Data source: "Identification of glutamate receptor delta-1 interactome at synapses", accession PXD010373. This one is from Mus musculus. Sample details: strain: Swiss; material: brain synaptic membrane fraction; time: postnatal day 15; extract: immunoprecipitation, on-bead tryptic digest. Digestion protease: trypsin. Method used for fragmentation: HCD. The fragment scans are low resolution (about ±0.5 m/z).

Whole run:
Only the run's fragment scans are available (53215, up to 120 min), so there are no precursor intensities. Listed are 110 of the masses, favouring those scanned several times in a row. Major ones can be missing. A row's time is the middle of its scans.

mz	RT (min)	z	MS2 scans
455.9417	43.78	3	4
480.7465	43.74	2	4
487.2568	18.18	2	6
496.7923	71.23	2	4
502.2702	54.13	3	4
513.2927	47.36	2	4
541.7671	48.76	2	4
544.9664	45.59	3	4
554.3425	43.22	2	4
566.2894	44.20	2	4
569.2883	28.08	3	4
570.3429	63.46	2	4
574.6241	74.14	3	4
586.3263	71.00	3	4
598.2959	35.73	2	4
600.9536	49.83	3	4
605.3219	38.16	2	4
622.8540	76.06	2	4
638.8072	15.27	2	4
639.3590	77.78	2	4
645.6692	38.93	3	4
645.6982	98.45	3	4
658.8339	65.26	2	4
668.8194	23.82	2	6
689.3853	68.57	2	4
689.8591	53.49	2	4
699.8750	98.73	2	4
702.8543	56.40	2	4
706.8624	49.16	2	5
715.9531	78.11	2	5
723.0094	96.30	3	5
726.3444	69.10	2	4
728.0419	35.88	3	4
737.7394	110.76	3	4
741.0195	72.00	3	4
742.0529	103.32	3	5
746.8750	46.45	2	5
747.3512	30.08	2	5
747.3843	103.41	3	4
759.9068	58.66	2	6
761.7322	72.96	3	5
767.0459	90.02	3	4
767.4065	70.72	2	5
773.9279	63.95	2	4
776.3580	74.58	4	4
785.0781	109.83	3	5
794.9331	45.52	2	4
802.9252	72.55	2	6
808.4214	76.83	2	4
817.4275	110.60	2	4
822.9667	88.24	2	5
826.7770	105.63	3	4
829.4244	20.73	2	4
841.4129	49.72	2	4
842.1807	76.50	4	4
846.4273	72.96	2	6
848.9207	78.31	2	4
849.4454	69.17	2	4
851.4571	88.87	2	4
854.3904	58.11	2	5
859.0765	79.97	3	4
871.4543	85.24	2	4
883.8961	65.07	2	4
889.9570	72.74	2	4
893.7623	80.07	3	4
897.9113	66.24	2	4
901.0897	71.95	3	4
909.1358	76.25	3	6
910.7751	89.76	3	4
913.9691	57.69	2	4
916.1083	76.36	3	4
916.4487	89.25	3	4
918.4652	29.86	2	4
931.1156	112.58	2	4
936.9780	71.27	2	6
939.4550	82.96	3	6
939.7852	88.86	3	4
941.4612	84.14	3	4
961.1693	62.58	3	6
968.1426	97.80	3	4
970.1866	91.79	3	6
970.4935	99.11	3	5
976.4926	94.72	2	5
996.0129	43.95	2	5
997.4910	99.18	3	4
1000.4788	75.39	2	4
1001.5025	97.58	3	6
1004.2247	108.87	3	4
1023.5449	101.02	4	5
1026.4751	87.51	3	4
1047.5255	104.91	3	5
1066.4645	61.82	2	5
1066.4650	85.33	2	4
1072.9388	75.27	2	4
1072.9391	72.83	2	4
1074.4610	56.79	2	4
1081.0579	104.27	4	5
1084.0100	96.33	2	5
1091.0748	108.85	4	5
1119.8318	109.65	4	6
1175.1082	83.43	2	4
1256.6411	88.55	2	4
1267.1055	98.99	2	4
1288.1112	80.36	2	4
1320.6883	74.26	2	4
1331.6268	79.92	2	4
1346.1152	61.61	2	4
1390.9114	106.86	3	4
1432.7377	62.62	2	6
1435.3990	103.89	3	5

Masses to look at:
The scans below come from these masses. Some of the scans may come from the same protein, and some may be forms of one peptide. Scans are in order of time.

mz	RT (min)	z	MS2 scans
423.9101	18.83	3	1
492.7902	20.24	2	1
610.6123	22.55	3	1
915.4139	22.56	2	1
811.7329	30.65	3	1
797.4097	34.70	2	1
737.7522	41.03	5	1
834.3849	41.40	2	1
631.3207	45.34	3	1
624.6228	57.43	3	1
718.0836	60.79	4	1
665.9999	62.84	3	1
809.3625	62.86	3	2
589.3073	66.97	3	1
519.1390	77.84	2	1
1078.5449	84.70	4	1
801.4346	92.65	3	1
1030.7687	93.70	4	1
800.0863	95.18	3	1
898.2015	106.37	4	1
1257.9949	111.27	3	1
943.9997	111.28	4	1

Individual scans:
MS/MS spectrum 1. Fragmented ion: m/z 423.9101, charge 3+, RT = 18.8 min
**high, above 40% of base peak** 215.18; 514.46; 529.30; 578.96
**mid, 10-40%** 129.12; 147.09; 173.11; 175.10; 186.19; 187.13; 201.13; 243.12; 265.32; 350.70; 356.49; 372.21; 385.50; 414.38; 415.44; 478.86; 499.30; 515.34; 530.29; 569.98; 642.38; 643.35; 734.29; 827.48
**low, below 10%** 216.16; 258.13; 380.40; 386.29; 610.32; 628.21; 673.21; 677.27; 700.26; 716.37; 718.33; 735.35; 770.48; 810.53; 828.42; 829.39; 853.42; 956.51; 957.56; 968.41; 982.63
Matched peaks: 175.10 -> y1 +R, 529.30 -> y4 +PKE, 265.32 -> y4^2, 642.38 -> y5 +I, 770.48 -> y6 +K, 827.48 -> y7 +G, 414.38 -> y7^2, 956.51 -> y8 +E, 478.86 -> y8^2, 514.46 -> y9^2 +A, 578.96 -> y10^2 +E, 243.12 -> b2 +LE, 628.21 -> b6, 569.98 -> y10-18^2, 610.32 -> b6-18, 215.18 -> a2 or y5^3, 530.29 -> y4 isotope, 643.35 -> y5 isotope, 957.56 -> y8 isotope
Proposed peptide: LEAEGKIPKER, probability 99%

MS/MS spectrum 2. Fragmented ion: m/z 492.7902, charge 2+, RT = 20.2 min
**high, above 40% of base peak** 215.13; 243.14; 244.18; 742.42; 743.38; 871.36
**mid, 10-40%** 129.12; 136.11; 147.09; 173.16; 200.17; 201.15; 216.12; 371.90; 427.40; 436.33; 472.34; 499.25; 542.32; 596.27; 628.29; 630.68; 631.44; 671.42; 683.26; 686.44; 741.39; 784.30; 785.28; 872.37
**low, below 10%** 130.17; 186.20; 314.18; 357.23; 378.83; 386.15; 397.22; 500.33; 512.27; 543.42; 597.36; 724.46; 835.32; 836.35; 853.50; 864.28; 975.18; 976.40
Compared with scan 1, this peptide measures about 285.14 Da lighter. The peaks in common include scan 1's b2 and b6. Shifted by that mass, divided by the ion's charge: scan 1's y4 to 244.18 (y2 here), y5 to 357.23 (y3 here), y7 to 542.32 (y5 here), y8 to 671.42 (y6 here), y9^2 to 371.90 (y7^2 here).
Matched peaks: 147.09 -> y1 +K, 244.18 -> y2 +P, 357.23 -> y3 +I, 542.32 -> y5 +GK, 671.42 -> y6 +E, 742.42 -> y7 +A, 371.90 -> y7^2, 871.36 -> y8 +E, 436.33 -> y8^2, 243.14 -> b2 +LE, 314.18 -> b3 +A, 628.29 -> b6 +EGK, 741.39 -> b7 +I, 129.12 -> y1-18, 853.50 -> y8-18, 427.40 -> y8-18^2, 215.13 -> a2, 543.42 -> y5 isotope, 743.38 -> y7 isotope, 872.37 -> y8 isotope
Proposed peptide: LEAEGKIPK, probability 99%

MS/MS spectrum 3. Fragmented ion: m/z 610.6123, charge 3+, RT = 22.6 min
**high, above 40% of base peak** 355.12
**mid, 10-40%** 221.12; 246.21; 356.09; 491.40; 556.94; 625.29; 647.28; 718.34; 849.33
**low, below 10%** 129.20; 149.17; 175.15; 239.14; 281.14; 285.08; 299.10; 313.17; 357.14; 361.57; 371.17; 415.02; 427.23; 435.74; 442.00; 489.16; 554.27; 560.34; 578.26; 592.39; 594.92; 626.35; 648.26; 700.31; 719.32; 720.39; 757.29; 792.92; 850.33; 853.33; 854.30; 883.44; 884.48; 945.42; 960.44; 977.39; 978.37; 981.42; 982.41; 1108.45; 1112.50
Matched peaks: 175.15 -> y1 +R, 246.21 -> y2 +A, 560.34 -> y5 +AQD, 647.28 -> y6 +S, 718.34 -> y7 +A, 849.33 -> y8 +M, 977.39 -> y9 +Q, 1108.45 -> y10 +M, 554.27 -> b4, 625.29 -> b5 +A, 313.17 -> b5^2, 361.57 -> b6^2 +P, 853.33 -> b7 +M, 427.23 -> b7^2, 981.42 -> b8 +Q, 491.40 -> b8^2, 1112.50 -> b9 +M, 556.94 -> b9^2, 592.39 -> b10^2 +A, 960.44 -> y9-17, 626.35 -> b5 isotope, 648.26 -> y6 isotope, 719.32 -> y7 isotope, 850.33 -> y8 isotope, 854.30 -> b7 isotope, 978.37 -> y9 isotope, 982.41 -> b8 isotope
Proposed peptide: MRHEAPMQMASAQDAR, probability 99%

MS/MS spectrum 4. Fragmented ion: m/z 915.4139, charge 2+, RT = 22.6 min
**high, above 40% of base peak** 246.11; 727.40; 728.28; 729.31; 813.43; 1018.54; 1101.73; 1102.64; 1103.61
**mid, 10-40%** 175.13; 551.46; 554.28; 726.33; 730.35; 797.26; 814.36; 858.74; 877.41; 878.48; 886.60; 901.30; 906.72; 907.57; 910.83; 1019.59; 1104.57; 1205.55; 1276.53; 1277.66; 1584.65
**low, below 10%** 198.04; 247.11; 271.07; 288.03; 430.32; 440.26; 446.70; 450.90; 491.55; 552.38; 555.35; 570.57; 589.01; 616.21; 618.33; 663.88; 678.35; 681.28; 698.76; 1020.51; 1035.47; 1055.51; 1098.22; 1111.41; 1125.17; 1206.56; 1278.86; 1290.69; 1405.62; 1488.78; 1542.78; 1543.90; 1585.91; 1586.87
The same neutral mass as scan 3, at another charge and at about the same time. The peaks in common include scan 3's b4, y1 and y2.
Matched peaks: 175.13 -> y1 +R, 246.11 -> y2 +A, 1205.55 -> y11, 1276.53 -> y12 +A, 1405.62 -> y13 +E, 1542.78 -> y14 +H, 288.03 -> b2 +MR, 554.28 -> b4 +HE, 1584.65 -> b14, 271.07 -> b2-17, 906.72 -> prec-18^2, 555.35 -> b4 isotope, 1206.56 -> y11 isotope, 1277.66 -> y12 isotope, 1543.90 -> y14 isotope
Proposed peptide: MRHEAPMQMASAQDAR, probability 90%

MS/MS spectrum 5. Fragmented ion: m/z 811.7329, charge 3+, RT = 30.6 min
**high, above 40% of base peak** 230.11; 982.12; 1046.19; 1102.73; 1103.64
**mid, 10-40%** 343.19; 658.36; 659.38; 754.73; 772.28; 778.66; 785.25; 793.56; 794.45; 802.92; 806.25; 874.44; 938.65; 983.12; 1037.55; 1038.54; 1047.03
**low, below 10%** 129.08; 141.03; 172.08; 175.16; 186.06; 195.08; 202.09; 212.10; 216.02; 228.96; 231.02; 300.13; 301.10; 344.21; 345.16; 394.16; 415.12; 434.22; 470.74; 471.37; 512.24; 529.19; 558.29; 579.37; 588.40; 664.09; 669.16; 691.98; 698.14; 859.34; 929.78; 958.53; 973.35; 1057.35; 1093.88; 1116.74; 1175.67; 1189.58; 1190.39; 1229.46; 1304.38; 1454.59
Matched peaks: 1175.67 -> y10, 588.40 -> y10^2, 938.65 -> y16^2, 982.12 -> y17^2 +S, 1046.19 -> y18^2 +Q, 1102.73 -> y19^2 +I, 230.11 -> b2 +TQ, 343.19 -> b3 +I, 558.29 -> b5 +QS, 859.34 -> b15^2, 129.08 -> y1-18, 579.37 -> y10-18^2, 772.28 -> y20-18^3, 212.10 -> b2-18, 202.09 -> a2, 658.36 -> a6, 874.44 -> y15^2 or a8, 929.78 -> y16-18^2 or y16-17^2, 1093.88 -> y19-18^2 or y19-17^2
Proposed peptide: TQIQSQESDLKSQEDDLNRAK, probability 90%

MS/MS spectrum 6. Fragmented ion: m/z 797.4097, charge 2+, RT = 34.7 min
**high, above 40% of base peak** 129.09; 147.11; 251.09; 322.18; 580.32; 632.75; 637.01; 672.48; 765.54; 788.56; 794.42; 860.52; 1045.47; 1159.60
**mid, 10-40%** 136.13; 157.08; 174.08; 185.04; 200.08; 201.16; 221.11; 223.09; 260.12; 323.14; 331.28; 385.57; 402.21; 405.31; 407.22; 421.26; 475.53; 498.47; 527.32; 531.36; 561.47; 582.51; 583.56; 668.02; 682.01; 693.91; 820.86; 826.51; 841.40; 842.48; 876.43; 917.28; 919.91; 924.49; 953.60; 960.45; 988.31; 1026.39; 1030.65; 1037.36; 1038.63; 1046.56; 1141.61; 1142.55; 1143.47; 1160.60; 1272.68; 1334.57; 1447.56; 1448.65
Matched peaks: 147.11 -> y1 +K, 260.12 -> y2 +L, 331.28 -> y3 +A, 402.21 -> y4 +A, 531.36 -> y5 +E, 860.52 -> y8 +EEA, 1045.47 -> y10 +GK, 1159.60 -> y11 +N, 580.32 -> y11^2, 1272.68 -> y12 +L, 637.01 -> y12^2, 672.48 -> y13^2 +A, 251.09 -> b2 +SY, 322.18 -> b3 +A, 1334.57 -> b13, 668.02 -> b13^2, 1447.56 -> b14 +L, 129.09 -> y1-18, 842.48 -> y8-18, 1141.61 -> y11-18, 1142.55 -> y11-17, 223.09 -> a2, 407.22 -> a4, 788.56 -> prec-18^2, 136.13 -> imm(Y), 1046.56 -> y10 isotope, 1143.47 -> y11-17 isotope, 1160.60 -> y11 isotope, 1448.65 -> b14 isotope
Proposed peptide: SYALNGKEEAEAALK, probability 99%

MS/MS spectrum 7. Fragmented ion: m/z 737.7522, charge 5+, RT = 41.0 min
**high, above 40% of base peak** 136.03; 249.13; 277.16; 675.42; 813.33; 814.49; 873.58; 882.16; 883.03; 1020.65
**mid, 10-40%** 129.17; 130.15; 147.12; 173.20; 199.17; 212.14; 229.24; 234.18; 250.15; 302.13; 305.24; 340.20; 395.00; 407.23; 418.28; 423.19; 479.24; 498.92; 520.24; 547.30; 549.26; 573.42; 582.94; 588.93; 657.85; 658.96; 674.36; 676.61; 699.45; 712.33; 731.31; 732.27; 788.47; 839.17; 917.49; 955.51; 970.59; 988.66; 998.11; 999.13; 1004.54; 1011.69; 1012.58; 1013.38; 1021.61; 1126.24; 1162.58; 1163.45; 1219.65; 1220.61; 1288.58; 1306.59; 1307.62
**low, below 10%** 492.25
Matched peaks: 147.12 -> y1 +K, 234.18 -> y2 +S, 305.24 -> y3 +A, 418.28 -> y4 +L, 547.30 -> y5 +E, 675.42 -> y6 +Q, 788.47 -> y7 +I, 395.00 -> y7^2, 917.49 -> y8 +E, 1004.54 -> y9 +S, 1162.58 -> y11 +GT, 1219.65 -> y12 +G, 1306.59 -> y13 +S, 988.66 -> y20^2, 277.16 -> b2 +LY, 573.42 -> b5 +PQA, 1020.65 -> b18^2, 1126.24 -> b20^2 +PN, 129.17 -> y1-18, 1011.69 -> b18-18^2, 249.13 -> a2, 136.03 -> imm(Y), 676.61 -> y6 isotope, 1220.61 -> y12 isotope, 1307.62 -> y13 isotope
Proposed peptide: LYPQAQHSHYPHYSASATPNQSGGTSEIQELASK, probability 99%

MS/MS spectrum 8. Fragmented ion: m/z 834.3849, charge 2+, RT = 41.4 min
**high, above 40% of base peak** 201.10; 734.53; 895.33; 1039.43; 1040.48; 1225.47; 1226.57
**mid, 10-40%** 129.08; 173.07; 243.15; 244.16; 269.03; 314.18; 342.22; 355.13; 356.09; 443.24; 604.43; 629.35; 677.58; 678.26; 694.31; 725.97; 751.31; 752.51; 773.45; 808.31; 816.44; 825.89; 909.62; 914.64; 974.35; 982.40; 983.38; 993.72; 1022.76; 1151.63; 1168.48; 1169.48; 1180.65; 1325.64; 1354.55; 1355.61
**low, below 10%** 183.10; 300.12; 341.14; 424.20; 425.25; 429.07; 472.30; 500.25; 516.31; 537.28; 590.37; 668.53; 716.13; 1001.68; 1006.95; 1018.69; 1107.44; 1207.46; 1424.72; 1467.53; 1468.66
Matched peaks: none made
Proposed peptide: no reliable match

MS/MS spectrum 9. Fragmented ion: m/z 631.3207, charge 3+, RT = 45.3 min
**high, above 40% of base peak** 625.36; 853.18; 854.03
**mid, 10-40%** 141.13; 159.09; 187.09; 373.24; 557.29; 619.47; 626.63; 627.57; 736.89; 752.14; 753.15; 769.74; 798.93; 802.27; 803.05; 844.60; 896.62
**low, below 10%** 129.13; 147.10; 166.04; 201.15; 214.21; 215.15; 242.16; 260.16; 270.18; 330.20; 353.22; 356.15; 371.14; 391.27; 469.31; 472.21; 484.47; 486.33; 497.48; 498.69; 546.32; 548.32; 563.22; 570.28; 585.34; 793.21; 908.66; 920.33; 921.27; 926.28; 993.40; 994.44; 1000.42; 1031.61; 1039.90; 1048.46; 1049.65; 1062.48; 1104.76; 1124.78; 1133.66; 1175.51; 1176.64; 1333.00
Matched peaks: none made
Proposed peptide: unassigned

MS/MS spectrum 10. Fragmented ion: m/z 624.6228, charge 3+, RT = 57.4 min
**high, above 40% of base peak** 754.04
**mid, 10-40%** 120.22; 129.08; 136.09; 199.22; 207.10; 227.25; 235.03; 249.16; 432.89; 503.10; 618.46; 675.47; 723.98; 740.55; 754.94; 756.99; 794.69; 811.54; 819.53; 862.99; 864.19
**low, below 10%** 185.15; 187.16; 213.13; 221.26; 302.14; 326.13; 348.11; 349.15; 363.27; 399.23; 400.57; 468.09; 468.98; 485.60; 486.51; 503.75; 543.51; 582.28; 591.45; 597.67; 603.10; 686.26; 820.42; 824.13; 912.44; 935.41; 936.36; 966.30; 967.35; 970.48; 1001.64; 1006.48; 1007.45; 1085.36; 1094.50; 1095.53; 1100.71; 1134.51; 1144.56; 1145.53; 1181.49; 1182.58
Matched peaks: 363.27 -> y3 +SEK, 966.30 -> y9, 1094.50 -> y10 +K, 1181.49 -> y11 +S, 591.45 -> y11^2, 754.04 -> y14^2 +PDL, 819.53 -> y15^2 +M, 862.99 -> y16^2 +S, 235.03 -> b2 +FS, 129.08 -> y1-18, 582.28 -> y11-18^2, 348.11 -> b3-18, 207.10 -> a2, 120.22 -> imm(F), 967.35 -> y9 isotope, 1182.58 -> y11 isotope
Proposed peptide: FSMPDLSKDSGMNVSEK, probability 90%

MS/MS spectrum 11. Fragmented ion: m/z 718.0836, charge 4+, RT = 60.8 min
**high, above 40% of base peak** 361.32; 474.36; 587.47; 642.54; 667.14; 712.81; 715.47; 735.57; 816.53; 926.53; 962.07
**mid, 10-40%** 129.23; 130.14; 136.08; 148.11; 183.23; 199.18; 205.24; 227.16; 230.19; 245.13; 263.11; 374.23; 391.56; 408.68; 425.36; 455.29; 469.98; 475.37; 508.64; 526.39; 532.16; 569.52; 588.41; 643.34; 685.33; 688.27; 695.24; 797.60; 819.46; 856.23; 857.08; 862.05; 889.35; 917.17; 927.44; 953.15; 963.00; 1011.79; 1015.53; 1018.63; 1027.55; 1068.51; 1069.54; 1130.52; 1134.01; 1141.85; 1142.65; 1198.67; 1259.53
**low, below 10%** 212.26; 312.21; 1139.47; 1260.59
Matched peaks: 205.24 -> y2 +VS, 361.32 -> y3 +R, 474.36 -> y4 +I, 587.47 -> y5 +I, 715.47 -> y6 +Q, 816.53 -> y7 +T, 1018.63 -> y9 +AM, 1068.51 -> b9, 469.98 -> b12^3 +PNQ, 797.60 -> b14^2 +AD, 532.16 -> b14^3, 862.05 -> b15^2 +E, 926.53 -> b16^2 +E, 962.07 -> b17^2 +A, 1027.55 -> b18^2 +M, 685.33 -> b18^3, 1198.67 -> b21^2 +TQI, 889.35 -> b23^3 +IR, 953.15 -> b17-18^2, 230.19 -> a2, 475.37 -> y4 isotope, 588.41 -> y5 isotope
Proposed peptide: EKDSPHMQDPNQADEEAMTQIIRVS, probability 99%

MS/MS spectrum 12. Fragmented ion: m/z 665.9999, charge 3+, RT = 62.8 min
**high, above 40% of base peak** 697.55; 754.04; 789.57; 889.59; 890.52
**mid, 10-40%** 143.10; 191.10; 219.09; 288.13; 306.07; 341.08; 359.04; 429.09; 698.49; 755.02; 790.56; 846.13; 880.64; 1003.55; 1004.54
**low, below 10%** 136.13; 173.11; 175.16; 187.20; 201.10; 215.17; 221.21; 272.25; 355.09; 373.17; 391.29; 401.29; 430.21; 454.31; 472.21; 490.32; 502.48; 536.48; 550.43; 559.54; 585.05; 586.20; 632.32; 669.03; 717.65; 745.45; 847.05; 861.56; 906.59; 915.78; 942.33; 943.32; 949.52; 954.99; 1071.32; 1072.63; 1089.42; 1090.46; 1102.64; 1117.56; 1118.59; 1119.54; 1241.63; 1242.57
Matched peaks: 175.16 -> y1 +R, 288.13 -> y2 +L, 745.45 -> y6, 373.17 -> y6^2, 1003.55 -> y8 +EE, 502.48 -> y8^2, 669.03 -> y11^2 +TMT, 697.55 -> y12^2 +G, 754.04 -> y13^2 +L, 789.57 -> y14^2 +A, 889.59 -> y16^2 +SL, 954.99 -> y17^2 +M, 219.09 -> b2 +SM, 306.07 -> b3 +S, 490.32 -> b5 +LA, 880.64 -> y16-18^2, 201.10 -> b2-18, 401.29 -> b4-18, 472.21 -> b5-18, 191.10 -> a2, 632.32 -> a7, 846.13 -> y15^2 or b16-18^2, 1004.54 -> y8 isotope
Proposed peptide: SMSLALGTMTEEETARLR, probability 99%

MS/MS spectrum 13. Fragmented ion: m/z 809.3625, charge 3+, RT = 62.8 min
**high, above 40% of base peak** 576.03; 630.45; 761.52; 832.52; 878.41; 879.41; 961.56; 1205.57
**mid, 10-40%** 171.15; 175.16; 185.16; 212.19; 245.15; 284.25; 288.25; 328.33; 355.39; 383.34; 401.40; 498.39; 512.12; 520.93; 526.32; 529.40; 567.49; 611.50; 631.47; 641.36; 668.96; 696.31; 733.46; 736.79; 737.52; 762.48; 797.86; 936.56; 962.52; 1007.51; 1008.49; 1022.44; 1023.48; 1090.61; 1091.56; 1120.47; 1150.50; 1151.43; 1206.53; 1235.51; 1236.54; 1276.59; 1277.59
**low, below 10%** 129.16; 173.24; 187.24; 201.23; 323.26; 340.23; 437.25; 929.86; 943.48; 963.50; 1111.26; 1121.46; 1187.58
Matched peaks: 175.16 -> y1 +R, 288.25 -> y2 +I, 401.40 -> y3 +I, 201.23 -> y3^2, 529.40 -> y4 +Q, 630.45 -> y5 +T, 761.52 -> y6 +M, 832.52 -> y7 +A, 961.56 -> y8 +E, 1090.61 -> y9 +E, 1205.57 -> y10 +D, 1276.59 -> y11 +A, 929.86 -> y16^2, 437.25 -> b4, 696.31 -> b6 +MQ, 1022.44 -> b9 +DPN, 512.12 -> b9^2, 1150.50 -> b10 +Q, 576.03 -> b10^2, 611.50 -> b11^2 +A, 668.96 -> b12^2 +D, 733.46 -> b13^2 +E, 797.86 -> b14^2 +E, 383.34 -> y3-18, 1187.58 -> y10-18, 185.16 -> b2-18, 631.47 -> y5 isotope, 762.48 -> y6 isotope, 962.52 -> y8 isotope, 1023.48 -> b9 isotope, 1091.56 -> y9 isotope, 1151.43 -> b10 isotope, 1206.53 -> y10 isotope, 1277.59 -> y11 isotope
Proposed peptide: DSPHMQDPNQADEEAMTQIIR, probability 99%

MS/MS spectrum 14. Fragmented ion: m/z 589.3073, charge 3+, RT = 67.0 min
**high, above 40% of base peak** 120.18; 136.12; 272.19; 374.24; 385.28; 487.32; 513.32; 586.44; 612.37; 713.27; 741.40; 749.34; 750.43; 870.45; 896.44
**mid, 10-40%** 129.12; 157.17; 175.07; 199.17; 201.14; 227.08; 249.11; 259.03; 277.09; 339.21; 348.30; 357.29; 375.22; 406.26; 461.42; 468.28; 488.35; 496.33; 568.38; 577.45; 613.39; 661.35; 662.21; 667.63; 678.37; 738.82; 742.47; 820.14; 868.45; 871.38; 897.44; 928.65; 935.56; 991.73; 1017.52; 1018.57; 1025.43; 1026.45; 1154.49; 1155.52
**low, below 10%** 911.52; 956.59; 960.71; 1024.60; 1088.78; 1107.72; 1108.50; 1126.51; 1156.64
Matched peaks: 175.07 -> y1 +R, 272.19 -> y2 +P, 385.28 -> y3 +L, 513.32 -> y4 +Q, 612.37 -> y5 +V, 741.40 -> y6 +E, 870.45 -> y7 +E, 1017.52 -> y8 +F, 678.37 -> b6, 749.34 -> b7 +A, 896.44 -> b8 +F, 1025.43 -> b9 +E, 1154.49 -> b10 +E, 157.17 -> y1-18, 496.33 -> y4-17, 661.35 -> b6-17, 738.82 -> b13-18^2, 1126.51 -> a10, 120.18 -> imm(F), 613.39 -> y5 isotope, 742.47 -> y6 isotope, 750.43 -> b7 isotope, 871.38 -> y7 isotope, 897.44 -> b8 isotope, 1018.57 -> y8 isotope, 1155.52 -> b10 isotope
Proposed peptide: MRAAFTAFEEVQLPR, probability 99%

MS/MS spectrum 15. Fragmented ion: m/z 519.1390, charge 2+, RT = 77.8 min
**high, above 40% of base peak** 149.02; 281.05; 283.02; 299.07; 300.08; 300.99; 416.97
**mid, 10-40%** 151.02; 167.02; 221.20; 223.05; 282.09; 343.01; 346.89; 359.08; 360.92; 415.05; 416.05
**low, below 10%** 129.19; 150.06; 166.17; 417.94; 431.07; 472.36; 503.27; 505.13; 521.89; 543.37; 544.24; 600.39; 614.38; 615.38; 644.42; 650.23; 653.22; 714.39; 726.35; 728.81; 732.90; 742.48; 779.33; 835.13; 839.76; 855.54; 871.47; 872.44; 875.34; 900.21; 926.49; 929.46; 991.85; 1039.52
Matched peaks: none made
Proposed peptide: no peptide assigned

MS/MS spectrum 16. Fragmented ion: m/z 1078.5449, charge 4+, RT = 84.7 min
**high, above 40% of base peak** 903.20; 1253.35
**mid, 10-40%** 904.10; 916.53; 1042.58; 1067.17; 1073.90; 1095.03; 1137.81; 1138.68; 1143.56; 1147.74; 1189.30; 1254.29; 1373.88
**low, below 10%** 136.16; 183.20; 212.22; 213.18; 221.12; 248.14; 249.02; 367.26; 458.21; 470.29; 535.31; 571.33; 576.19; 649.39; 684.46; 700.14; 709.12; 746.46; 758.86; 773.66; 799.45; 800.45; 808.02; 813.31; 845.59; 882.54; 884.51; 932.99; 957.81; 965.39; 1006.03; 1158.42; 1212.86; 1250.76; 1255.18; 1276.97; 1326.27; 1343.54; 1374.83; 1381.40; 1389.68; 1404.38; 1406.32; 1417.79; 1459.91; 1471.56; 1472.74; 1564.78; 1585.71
Matched peaks: 571.33 -> y9^2, 684.46 -> y11^2 +EP, 903.20 -> y15^2, 758.86 -> y19^3, 808.02 -> y20^3 +F, 1373.88 -> y23^2 +PDL, 916.53 -> y23^3, 965.39 -> y24^3 +F, 1143.56 -> y29^3, 1189.30 -> y30^3 +H, 1212.86 -> y31^3 +A, 1326.27 -> y34^3 +VQL, 882.54 -> b8, 470.29 -> b9^2 +G, 709.12 -> b13^2, 1067.17 -> b19^2, 1253.35 -> b22^2 +EKD, 1095.03 -> b29^3, 1137.81 -> y19^2 or b30^3, 1073.90 -> prec-18^4, 136.16 -> imm(Y)
Proposed peptide: VAYVQLAHGQTFTFPDLFPEKDPRSPEPLEEELPQQR at M+2, probability 50%; else VAYVQ(deam)LAHGQTFTFPDLFPEKDPRSPEPLEEELPQQR at M+1, probability 10%; else VAYVQLAHGQ(deam)TFTFPDLFPEKDPRSPEPLEEELPQQR at M+1, probability 10%
The 1 Da shift has two readings: isotope or deamidation.

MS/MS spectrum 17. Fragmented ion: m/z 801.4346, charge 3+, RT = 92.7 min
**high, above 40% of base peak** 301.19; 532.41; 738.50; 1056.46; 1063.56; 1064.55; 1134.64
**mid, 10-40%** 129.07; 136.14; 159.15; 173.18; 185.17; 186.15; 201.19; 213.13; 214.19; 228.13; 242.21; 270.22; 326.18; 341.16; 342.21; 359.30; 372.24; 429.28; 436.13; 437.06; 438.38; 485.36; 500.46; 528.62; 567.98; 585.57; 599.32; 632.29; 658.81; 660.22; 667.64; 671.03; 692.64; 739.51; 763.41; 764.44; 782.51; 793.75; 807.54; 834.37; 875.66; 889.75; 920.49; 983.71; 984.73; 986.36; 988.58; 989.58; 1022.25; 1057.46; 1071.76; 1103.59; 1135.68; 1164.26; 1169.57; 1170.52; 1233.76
Matched peaks: 301.19 -> y3 +PGK, 372.24 -> y4 +A, 485.36 -> y5 +L, 738.50 -> y8 +PGV, 1063.56 -> y11 +PDL, 532.41 -> y11^2, 1134.64 -> y12 +A, 567.98 -> y12^2, 1233.76 -> y13 +V, 599.32 -> b5, 1056.46 -> b10, 1169.57 -> b11 +L, 129.07 -> y1-18, 186.15 -> a2 or y2-18, 739.51 -> y8 isotope, 1057.46 -> b10 isotope, 1064.55 -> y11 isotope, 1135.68 -> y12 isotope, 1170.52 -> b11 isotope
Proposed peptide: NVQEQSLEAGLVAPDLPGVLAPGK, probability 90%

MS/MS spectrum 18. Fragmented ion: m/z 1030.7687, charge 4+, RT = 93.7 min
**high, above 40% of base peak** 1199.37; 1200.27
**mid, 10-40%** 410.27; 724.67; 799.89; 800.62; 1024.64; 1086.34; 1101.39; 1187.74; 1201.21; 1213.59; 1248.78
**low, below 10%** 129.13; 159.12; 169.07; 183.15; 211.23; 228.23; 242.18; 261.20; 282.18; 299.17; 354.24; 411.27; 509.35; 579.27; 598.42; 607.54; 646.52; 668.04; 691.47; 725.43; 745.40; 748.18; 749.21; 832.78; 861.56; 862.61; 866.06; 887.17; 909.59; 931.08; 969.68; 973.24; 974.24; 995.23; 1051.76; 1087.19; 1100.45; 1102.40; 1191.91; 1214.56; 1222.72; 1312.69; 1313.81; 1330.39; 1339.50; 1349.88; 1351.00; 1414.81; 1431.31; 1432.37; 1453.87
Matched peaks: 909.59 -> y17^2, 1086.34 -> y21^2, 1199.37 -> y23^2 +PE, 799.89 -> y23^3, 1248.78 -> y24^2 +V, 1312.69 -> y25^2 +Q, 169.07 -> b2 +PA, 354.24 -> b4 +AN, 745.40 -> b7 +MME, 1100.45 -> b10 +NLQ, 1213.59 -> b11 +L, 724.67 -> y21^3 or y13^2, 159.12 -> imm(W), 1214.56 -> b11 isotope
Proposed peptide: PAANMMENLQLPALQVPEPQGAPEGSAVWSSSSTPTLRR at M+2, probability 90%

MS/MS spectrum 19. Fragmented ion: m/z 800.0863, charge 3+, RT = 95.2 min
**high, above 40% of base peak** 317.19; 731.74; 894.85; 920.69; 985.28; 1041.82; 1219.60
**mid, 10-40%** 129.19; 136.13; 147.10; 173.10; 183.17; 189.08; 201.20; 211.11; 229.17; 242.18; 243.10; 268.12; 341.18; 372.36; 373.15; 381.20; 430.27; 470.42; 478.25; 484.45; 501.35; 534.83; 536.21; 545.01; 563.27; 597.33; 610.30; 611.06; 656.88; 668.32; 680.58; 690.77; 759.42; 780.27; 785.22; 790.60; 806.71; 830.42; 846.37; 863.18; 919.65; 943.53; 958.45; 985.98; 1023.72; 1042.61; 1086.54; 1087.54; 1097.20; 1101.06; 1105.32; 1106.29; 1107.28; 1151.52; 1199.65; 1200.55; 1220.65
Matched peaks: 147.10 -> y1 +K, 317.19 -> y3 +VA, 430.27 -> y4 +L, 501.35 -> y5 +A, 759.42 -> y7 +EE, 830.42 -> y8 +A, 958.45 -> y9 +Q, 1086.54 -> y10 +Q, 806.71 -> y14^2, 863.18 -> y15^2 +L, 920.69 -> y16^2 +D, 189.08 -> b2 +GM, 943.53 -> b8, 536.21 -> b9^2 +Q, 656.88 -> b11^2 +QL, 785.22 -> b13^2 +QQ, 985.28 -> y17^2 or b17^2, 1041.82 -> y18^2 or b18^2, 1199.65 -> y11 or b10, 1087.54 -> y10 isotope
Proposed peptide: GMQLEDLRQQLQQAEEALVAK, probability 99%

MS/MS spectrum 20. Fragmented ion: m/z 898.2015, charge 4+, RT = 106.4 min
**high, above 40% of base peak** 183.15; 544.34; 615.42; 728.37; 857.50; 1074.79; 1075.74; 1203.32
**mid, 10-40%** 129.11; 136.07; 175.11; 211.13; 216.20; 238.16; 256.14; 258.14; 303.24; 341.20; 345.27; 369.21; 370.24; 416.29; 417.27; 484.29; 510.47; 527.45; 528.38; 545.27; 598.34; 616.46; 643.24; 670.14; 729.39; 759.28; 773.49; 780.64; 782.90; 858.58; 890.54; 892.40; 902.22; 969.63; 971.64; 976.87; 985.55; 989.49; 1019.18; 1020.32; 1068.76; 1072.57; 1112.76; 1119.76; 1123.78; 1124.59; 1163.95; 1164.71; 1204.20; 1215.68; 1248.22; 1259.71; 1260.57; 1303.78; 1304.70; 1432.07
Matched peaks: 175.11 -> y1 +R, 303.24 -> y2 +Q, 416.29 -> y3 +L, 544.34 -> y4 +Q, 615.42 -> y5 +A, 728.37 -> y6 +I, 857.50 -> y7 +E, 985.55 -> y8 +Q, 1072.57 -> y9 +S, 971.64 -> y17^2, 1074.79 -> y30^3, 256.14 -> b3 +GTP, 369.21 -> b4 +I, 1203.32 -> b24^2, 1259.71 -> b25^2 +I, 1432.07 -> b28^2 +SQE, 598.34 -> y5-17, 238.16 -> b3-18, 341.20 -> a4, 417.27 -> y3 isotope, 545.27 -> y4 isotope, 616.46 -> y5 isotope, 729.39 -> y6 isotope
Proposed peptide: GTPIPDSSSTLASGEFTGVKELDDISQEIAQLQR, probability 90%

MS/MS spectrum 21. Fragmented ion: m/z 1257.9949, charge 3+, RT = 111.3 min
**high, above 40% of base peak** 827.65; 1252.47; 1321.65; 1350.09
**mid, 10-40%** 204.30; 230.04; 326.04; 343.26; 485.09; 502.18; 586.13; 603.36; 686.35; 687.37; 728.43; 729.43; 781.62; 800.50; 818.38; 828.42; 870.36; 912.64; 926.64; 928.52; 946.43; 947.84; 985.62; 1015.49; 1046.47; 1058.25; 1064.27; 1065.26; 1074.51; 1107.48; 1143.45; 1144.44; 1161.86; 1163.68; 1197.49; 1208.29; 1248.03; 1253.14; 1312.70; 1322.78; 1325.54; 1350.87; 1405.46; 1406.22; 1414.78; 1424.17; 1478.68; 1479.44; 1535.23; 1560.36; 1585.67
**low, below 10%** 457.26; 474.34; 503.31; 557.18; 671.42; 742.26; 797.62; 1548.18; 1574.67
Matched peaks: 728.43 -> y7, 827.65 -> y8 +V, 926.64 -> y9 +V, 1015.49 -> y18^2, 1064.27 -> y19^2 +P, 1143.45 -> y21^2 +AS, 1321.65 -> y24^2 +PMQ, 1350.09 -> y25^2 +G, 1478.68 -> y27^2 +EQ, 1535.23 -> y28^2 +L, 1585.67 -> y29^2 +T, 230.04 -> b2 +QT, 343.26 -> b3 +I, 474.34 -> b4 +M, 603.36 -> b5 +E, 946.43 -> b8 +TLE, 1074.51 -> b9 +Q, 1424.17 -> b25^2, 457.26 -> b4-17, 686.35 -> b6-18, 687.37 -> b6-17, 800.50 -> b7-17, 928.52 -> b8-18, 1414.78 -> b25-18^2, 1252.47 -> prec-18^3, 729.43 -> y7 isotope
Proposed peptide: QTIMETLEQGPMQASPNYVPIFKEIVVPSLNVAK, probability 90%

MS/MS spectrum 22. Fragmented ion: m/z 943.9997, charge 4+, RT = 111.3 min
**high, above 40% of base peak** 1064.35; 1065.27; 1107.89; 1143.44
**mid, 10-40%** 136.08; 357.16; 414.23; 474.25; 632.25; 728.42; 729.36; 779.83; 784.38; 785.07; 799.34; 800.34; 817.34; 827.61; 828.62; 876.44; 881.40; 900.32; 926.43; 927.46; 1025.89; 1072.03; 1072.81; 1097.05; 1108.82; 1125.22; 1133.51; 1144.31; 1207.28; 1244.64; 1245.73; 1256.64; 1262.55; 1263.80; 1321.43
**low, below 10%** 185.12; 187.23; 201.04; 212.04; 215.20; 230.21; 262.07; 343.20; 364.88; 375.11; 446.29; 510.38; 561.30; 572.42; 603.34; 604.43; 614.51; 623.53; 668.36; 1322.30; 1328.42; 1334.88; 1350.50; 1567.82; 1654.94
Matched peaks: 728.42 -> y7, 364.88 -> y7^2, 827.61 -> y8 +V, 926.43 -> y9 +V, 1064.35 -> y19^2, 1107.89 -> y20^2 +S, 1143.44 -> y21^2 +A, 1207.28 -> y22^2 +Q, 1321.43 -> y24^2 +PM, 881.40 -> y24^3, 900.32 -> y25^3 +G, 230.21 -> b2 +QT, 343.20 -> b3 +I, 474.25 -> b4 +M, 603.34 -> b5 +E, 817.34 -> b7 +TL, 201.04 -> y2-17, 1263.80 -> y23-18^2, 212.04 -> b2-18, 446.29 -> a4, 414.23 -> y4-17 or y8^2, 799.34 -> b7-18 or y22-18^3, 136.08 -> imm(Y), 729.36 -> y7 isotope, 828.62 -> y8 isotope
Proposed peptide: QTIMETLEQGPMQASPNYVPIFKEIVVPSLNVAK at M+1, probability 75%; else QTIMETLEQGPMQASPNYVPIFKEIVVPSLN(deam)VAK, probability 15%
The 1 Da shift has two readings: isotope or deamidation.

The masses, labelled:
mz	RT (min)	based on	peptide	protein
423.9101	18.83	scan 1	LEAEGKIPKER	Nfya
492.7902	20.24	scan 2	LEAEGKIPK	Nfya
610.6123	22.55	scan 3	MRHEAPMQMASAQDAR	Rab3c
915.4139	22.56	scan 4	MRHEAPMQMASAQDAR	Rab3c
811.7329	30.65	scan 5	TQIQSQESDLKSQEDDLNRAK	Eps15l1
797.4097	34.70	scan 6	SYALNGKEEAEAALK	Rmdn3
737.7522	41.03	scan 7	LYPQAQHSHYPHYSASATPNQSGGTSEIQELASK	Purg
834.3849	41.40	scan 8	unlabelled	-
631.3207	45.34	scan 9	unlabelled	-
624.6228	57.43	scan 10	FSMPDLSKDSGMNVSEK	Prickle2
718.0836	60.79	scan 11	EKDSPHMQDPNQADEEAMTQIIRVS	Nfya
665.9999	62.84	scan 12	SMSLALGTMTEEETARLR	Ankrd63
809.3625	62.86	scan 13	DSPHMQDPNQADEEAMTQIIR	Nfya
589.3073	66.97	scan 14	MRAAFTAFEEVQLPR	Ccdc124
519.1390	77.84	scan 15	unlabelled	-
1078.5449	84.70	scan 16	VAYVQLAHGQTFTFPDLFPEKDPRSPEPLEEELPQQR at M+2 (uncertain)	Mrpl23, if the peptide is right
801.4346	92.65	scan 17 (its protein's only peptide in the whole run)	NVQEQSLEAGLVAPDLPGVLAPGK	Gramd1b (rests on one peptide)
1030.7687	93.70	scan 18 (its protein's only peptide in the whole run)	PAANMMENLQLPALQVPEPQGAPEGSAVWSSSSTPTLRR at M+2	Gramd1b (rests on one peptide)
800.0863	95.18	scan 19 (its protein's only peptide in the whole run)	GMQLEDLRQQLQQAEEALVAK	Ikbkg (rests on one peptide)
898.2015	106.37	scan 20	GTPIPDSSSTLASGEFTGVKELDDISQEIAQLQR	Eps15l1
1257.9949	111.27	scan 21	QTIMETLEQGPMQASPNYVPIFKEIVVPSLNVAK	Exoc3
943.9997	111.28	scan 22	QTIMETLEQGPMQASPNYVPIFKEIVVPSLNVAK at M+1 (uncertain)	Exoc3

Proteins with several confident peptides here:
- Scans 1, 2, 11 and 13: 4 peptides of Nuclear transcription factor Y subunit alpha (Nfya, P23708). These scans cover residues 284-294 and 322-346 of its 346 residues.
- Scans 5 and 20: 2 peptides of Epidermal growth factor receptor substrate 15-like 1 (Eps15l1, Q60902). These scans cover residues 363-396 and 480-500 of its 907 residues.
- Scans 17 and 18: 2 peptides of Isoform 4 of Protein Aster-B (Gramd1b, Q80TI0-4). These scans cover residues 2-40 and 50-73 of its 878 residues.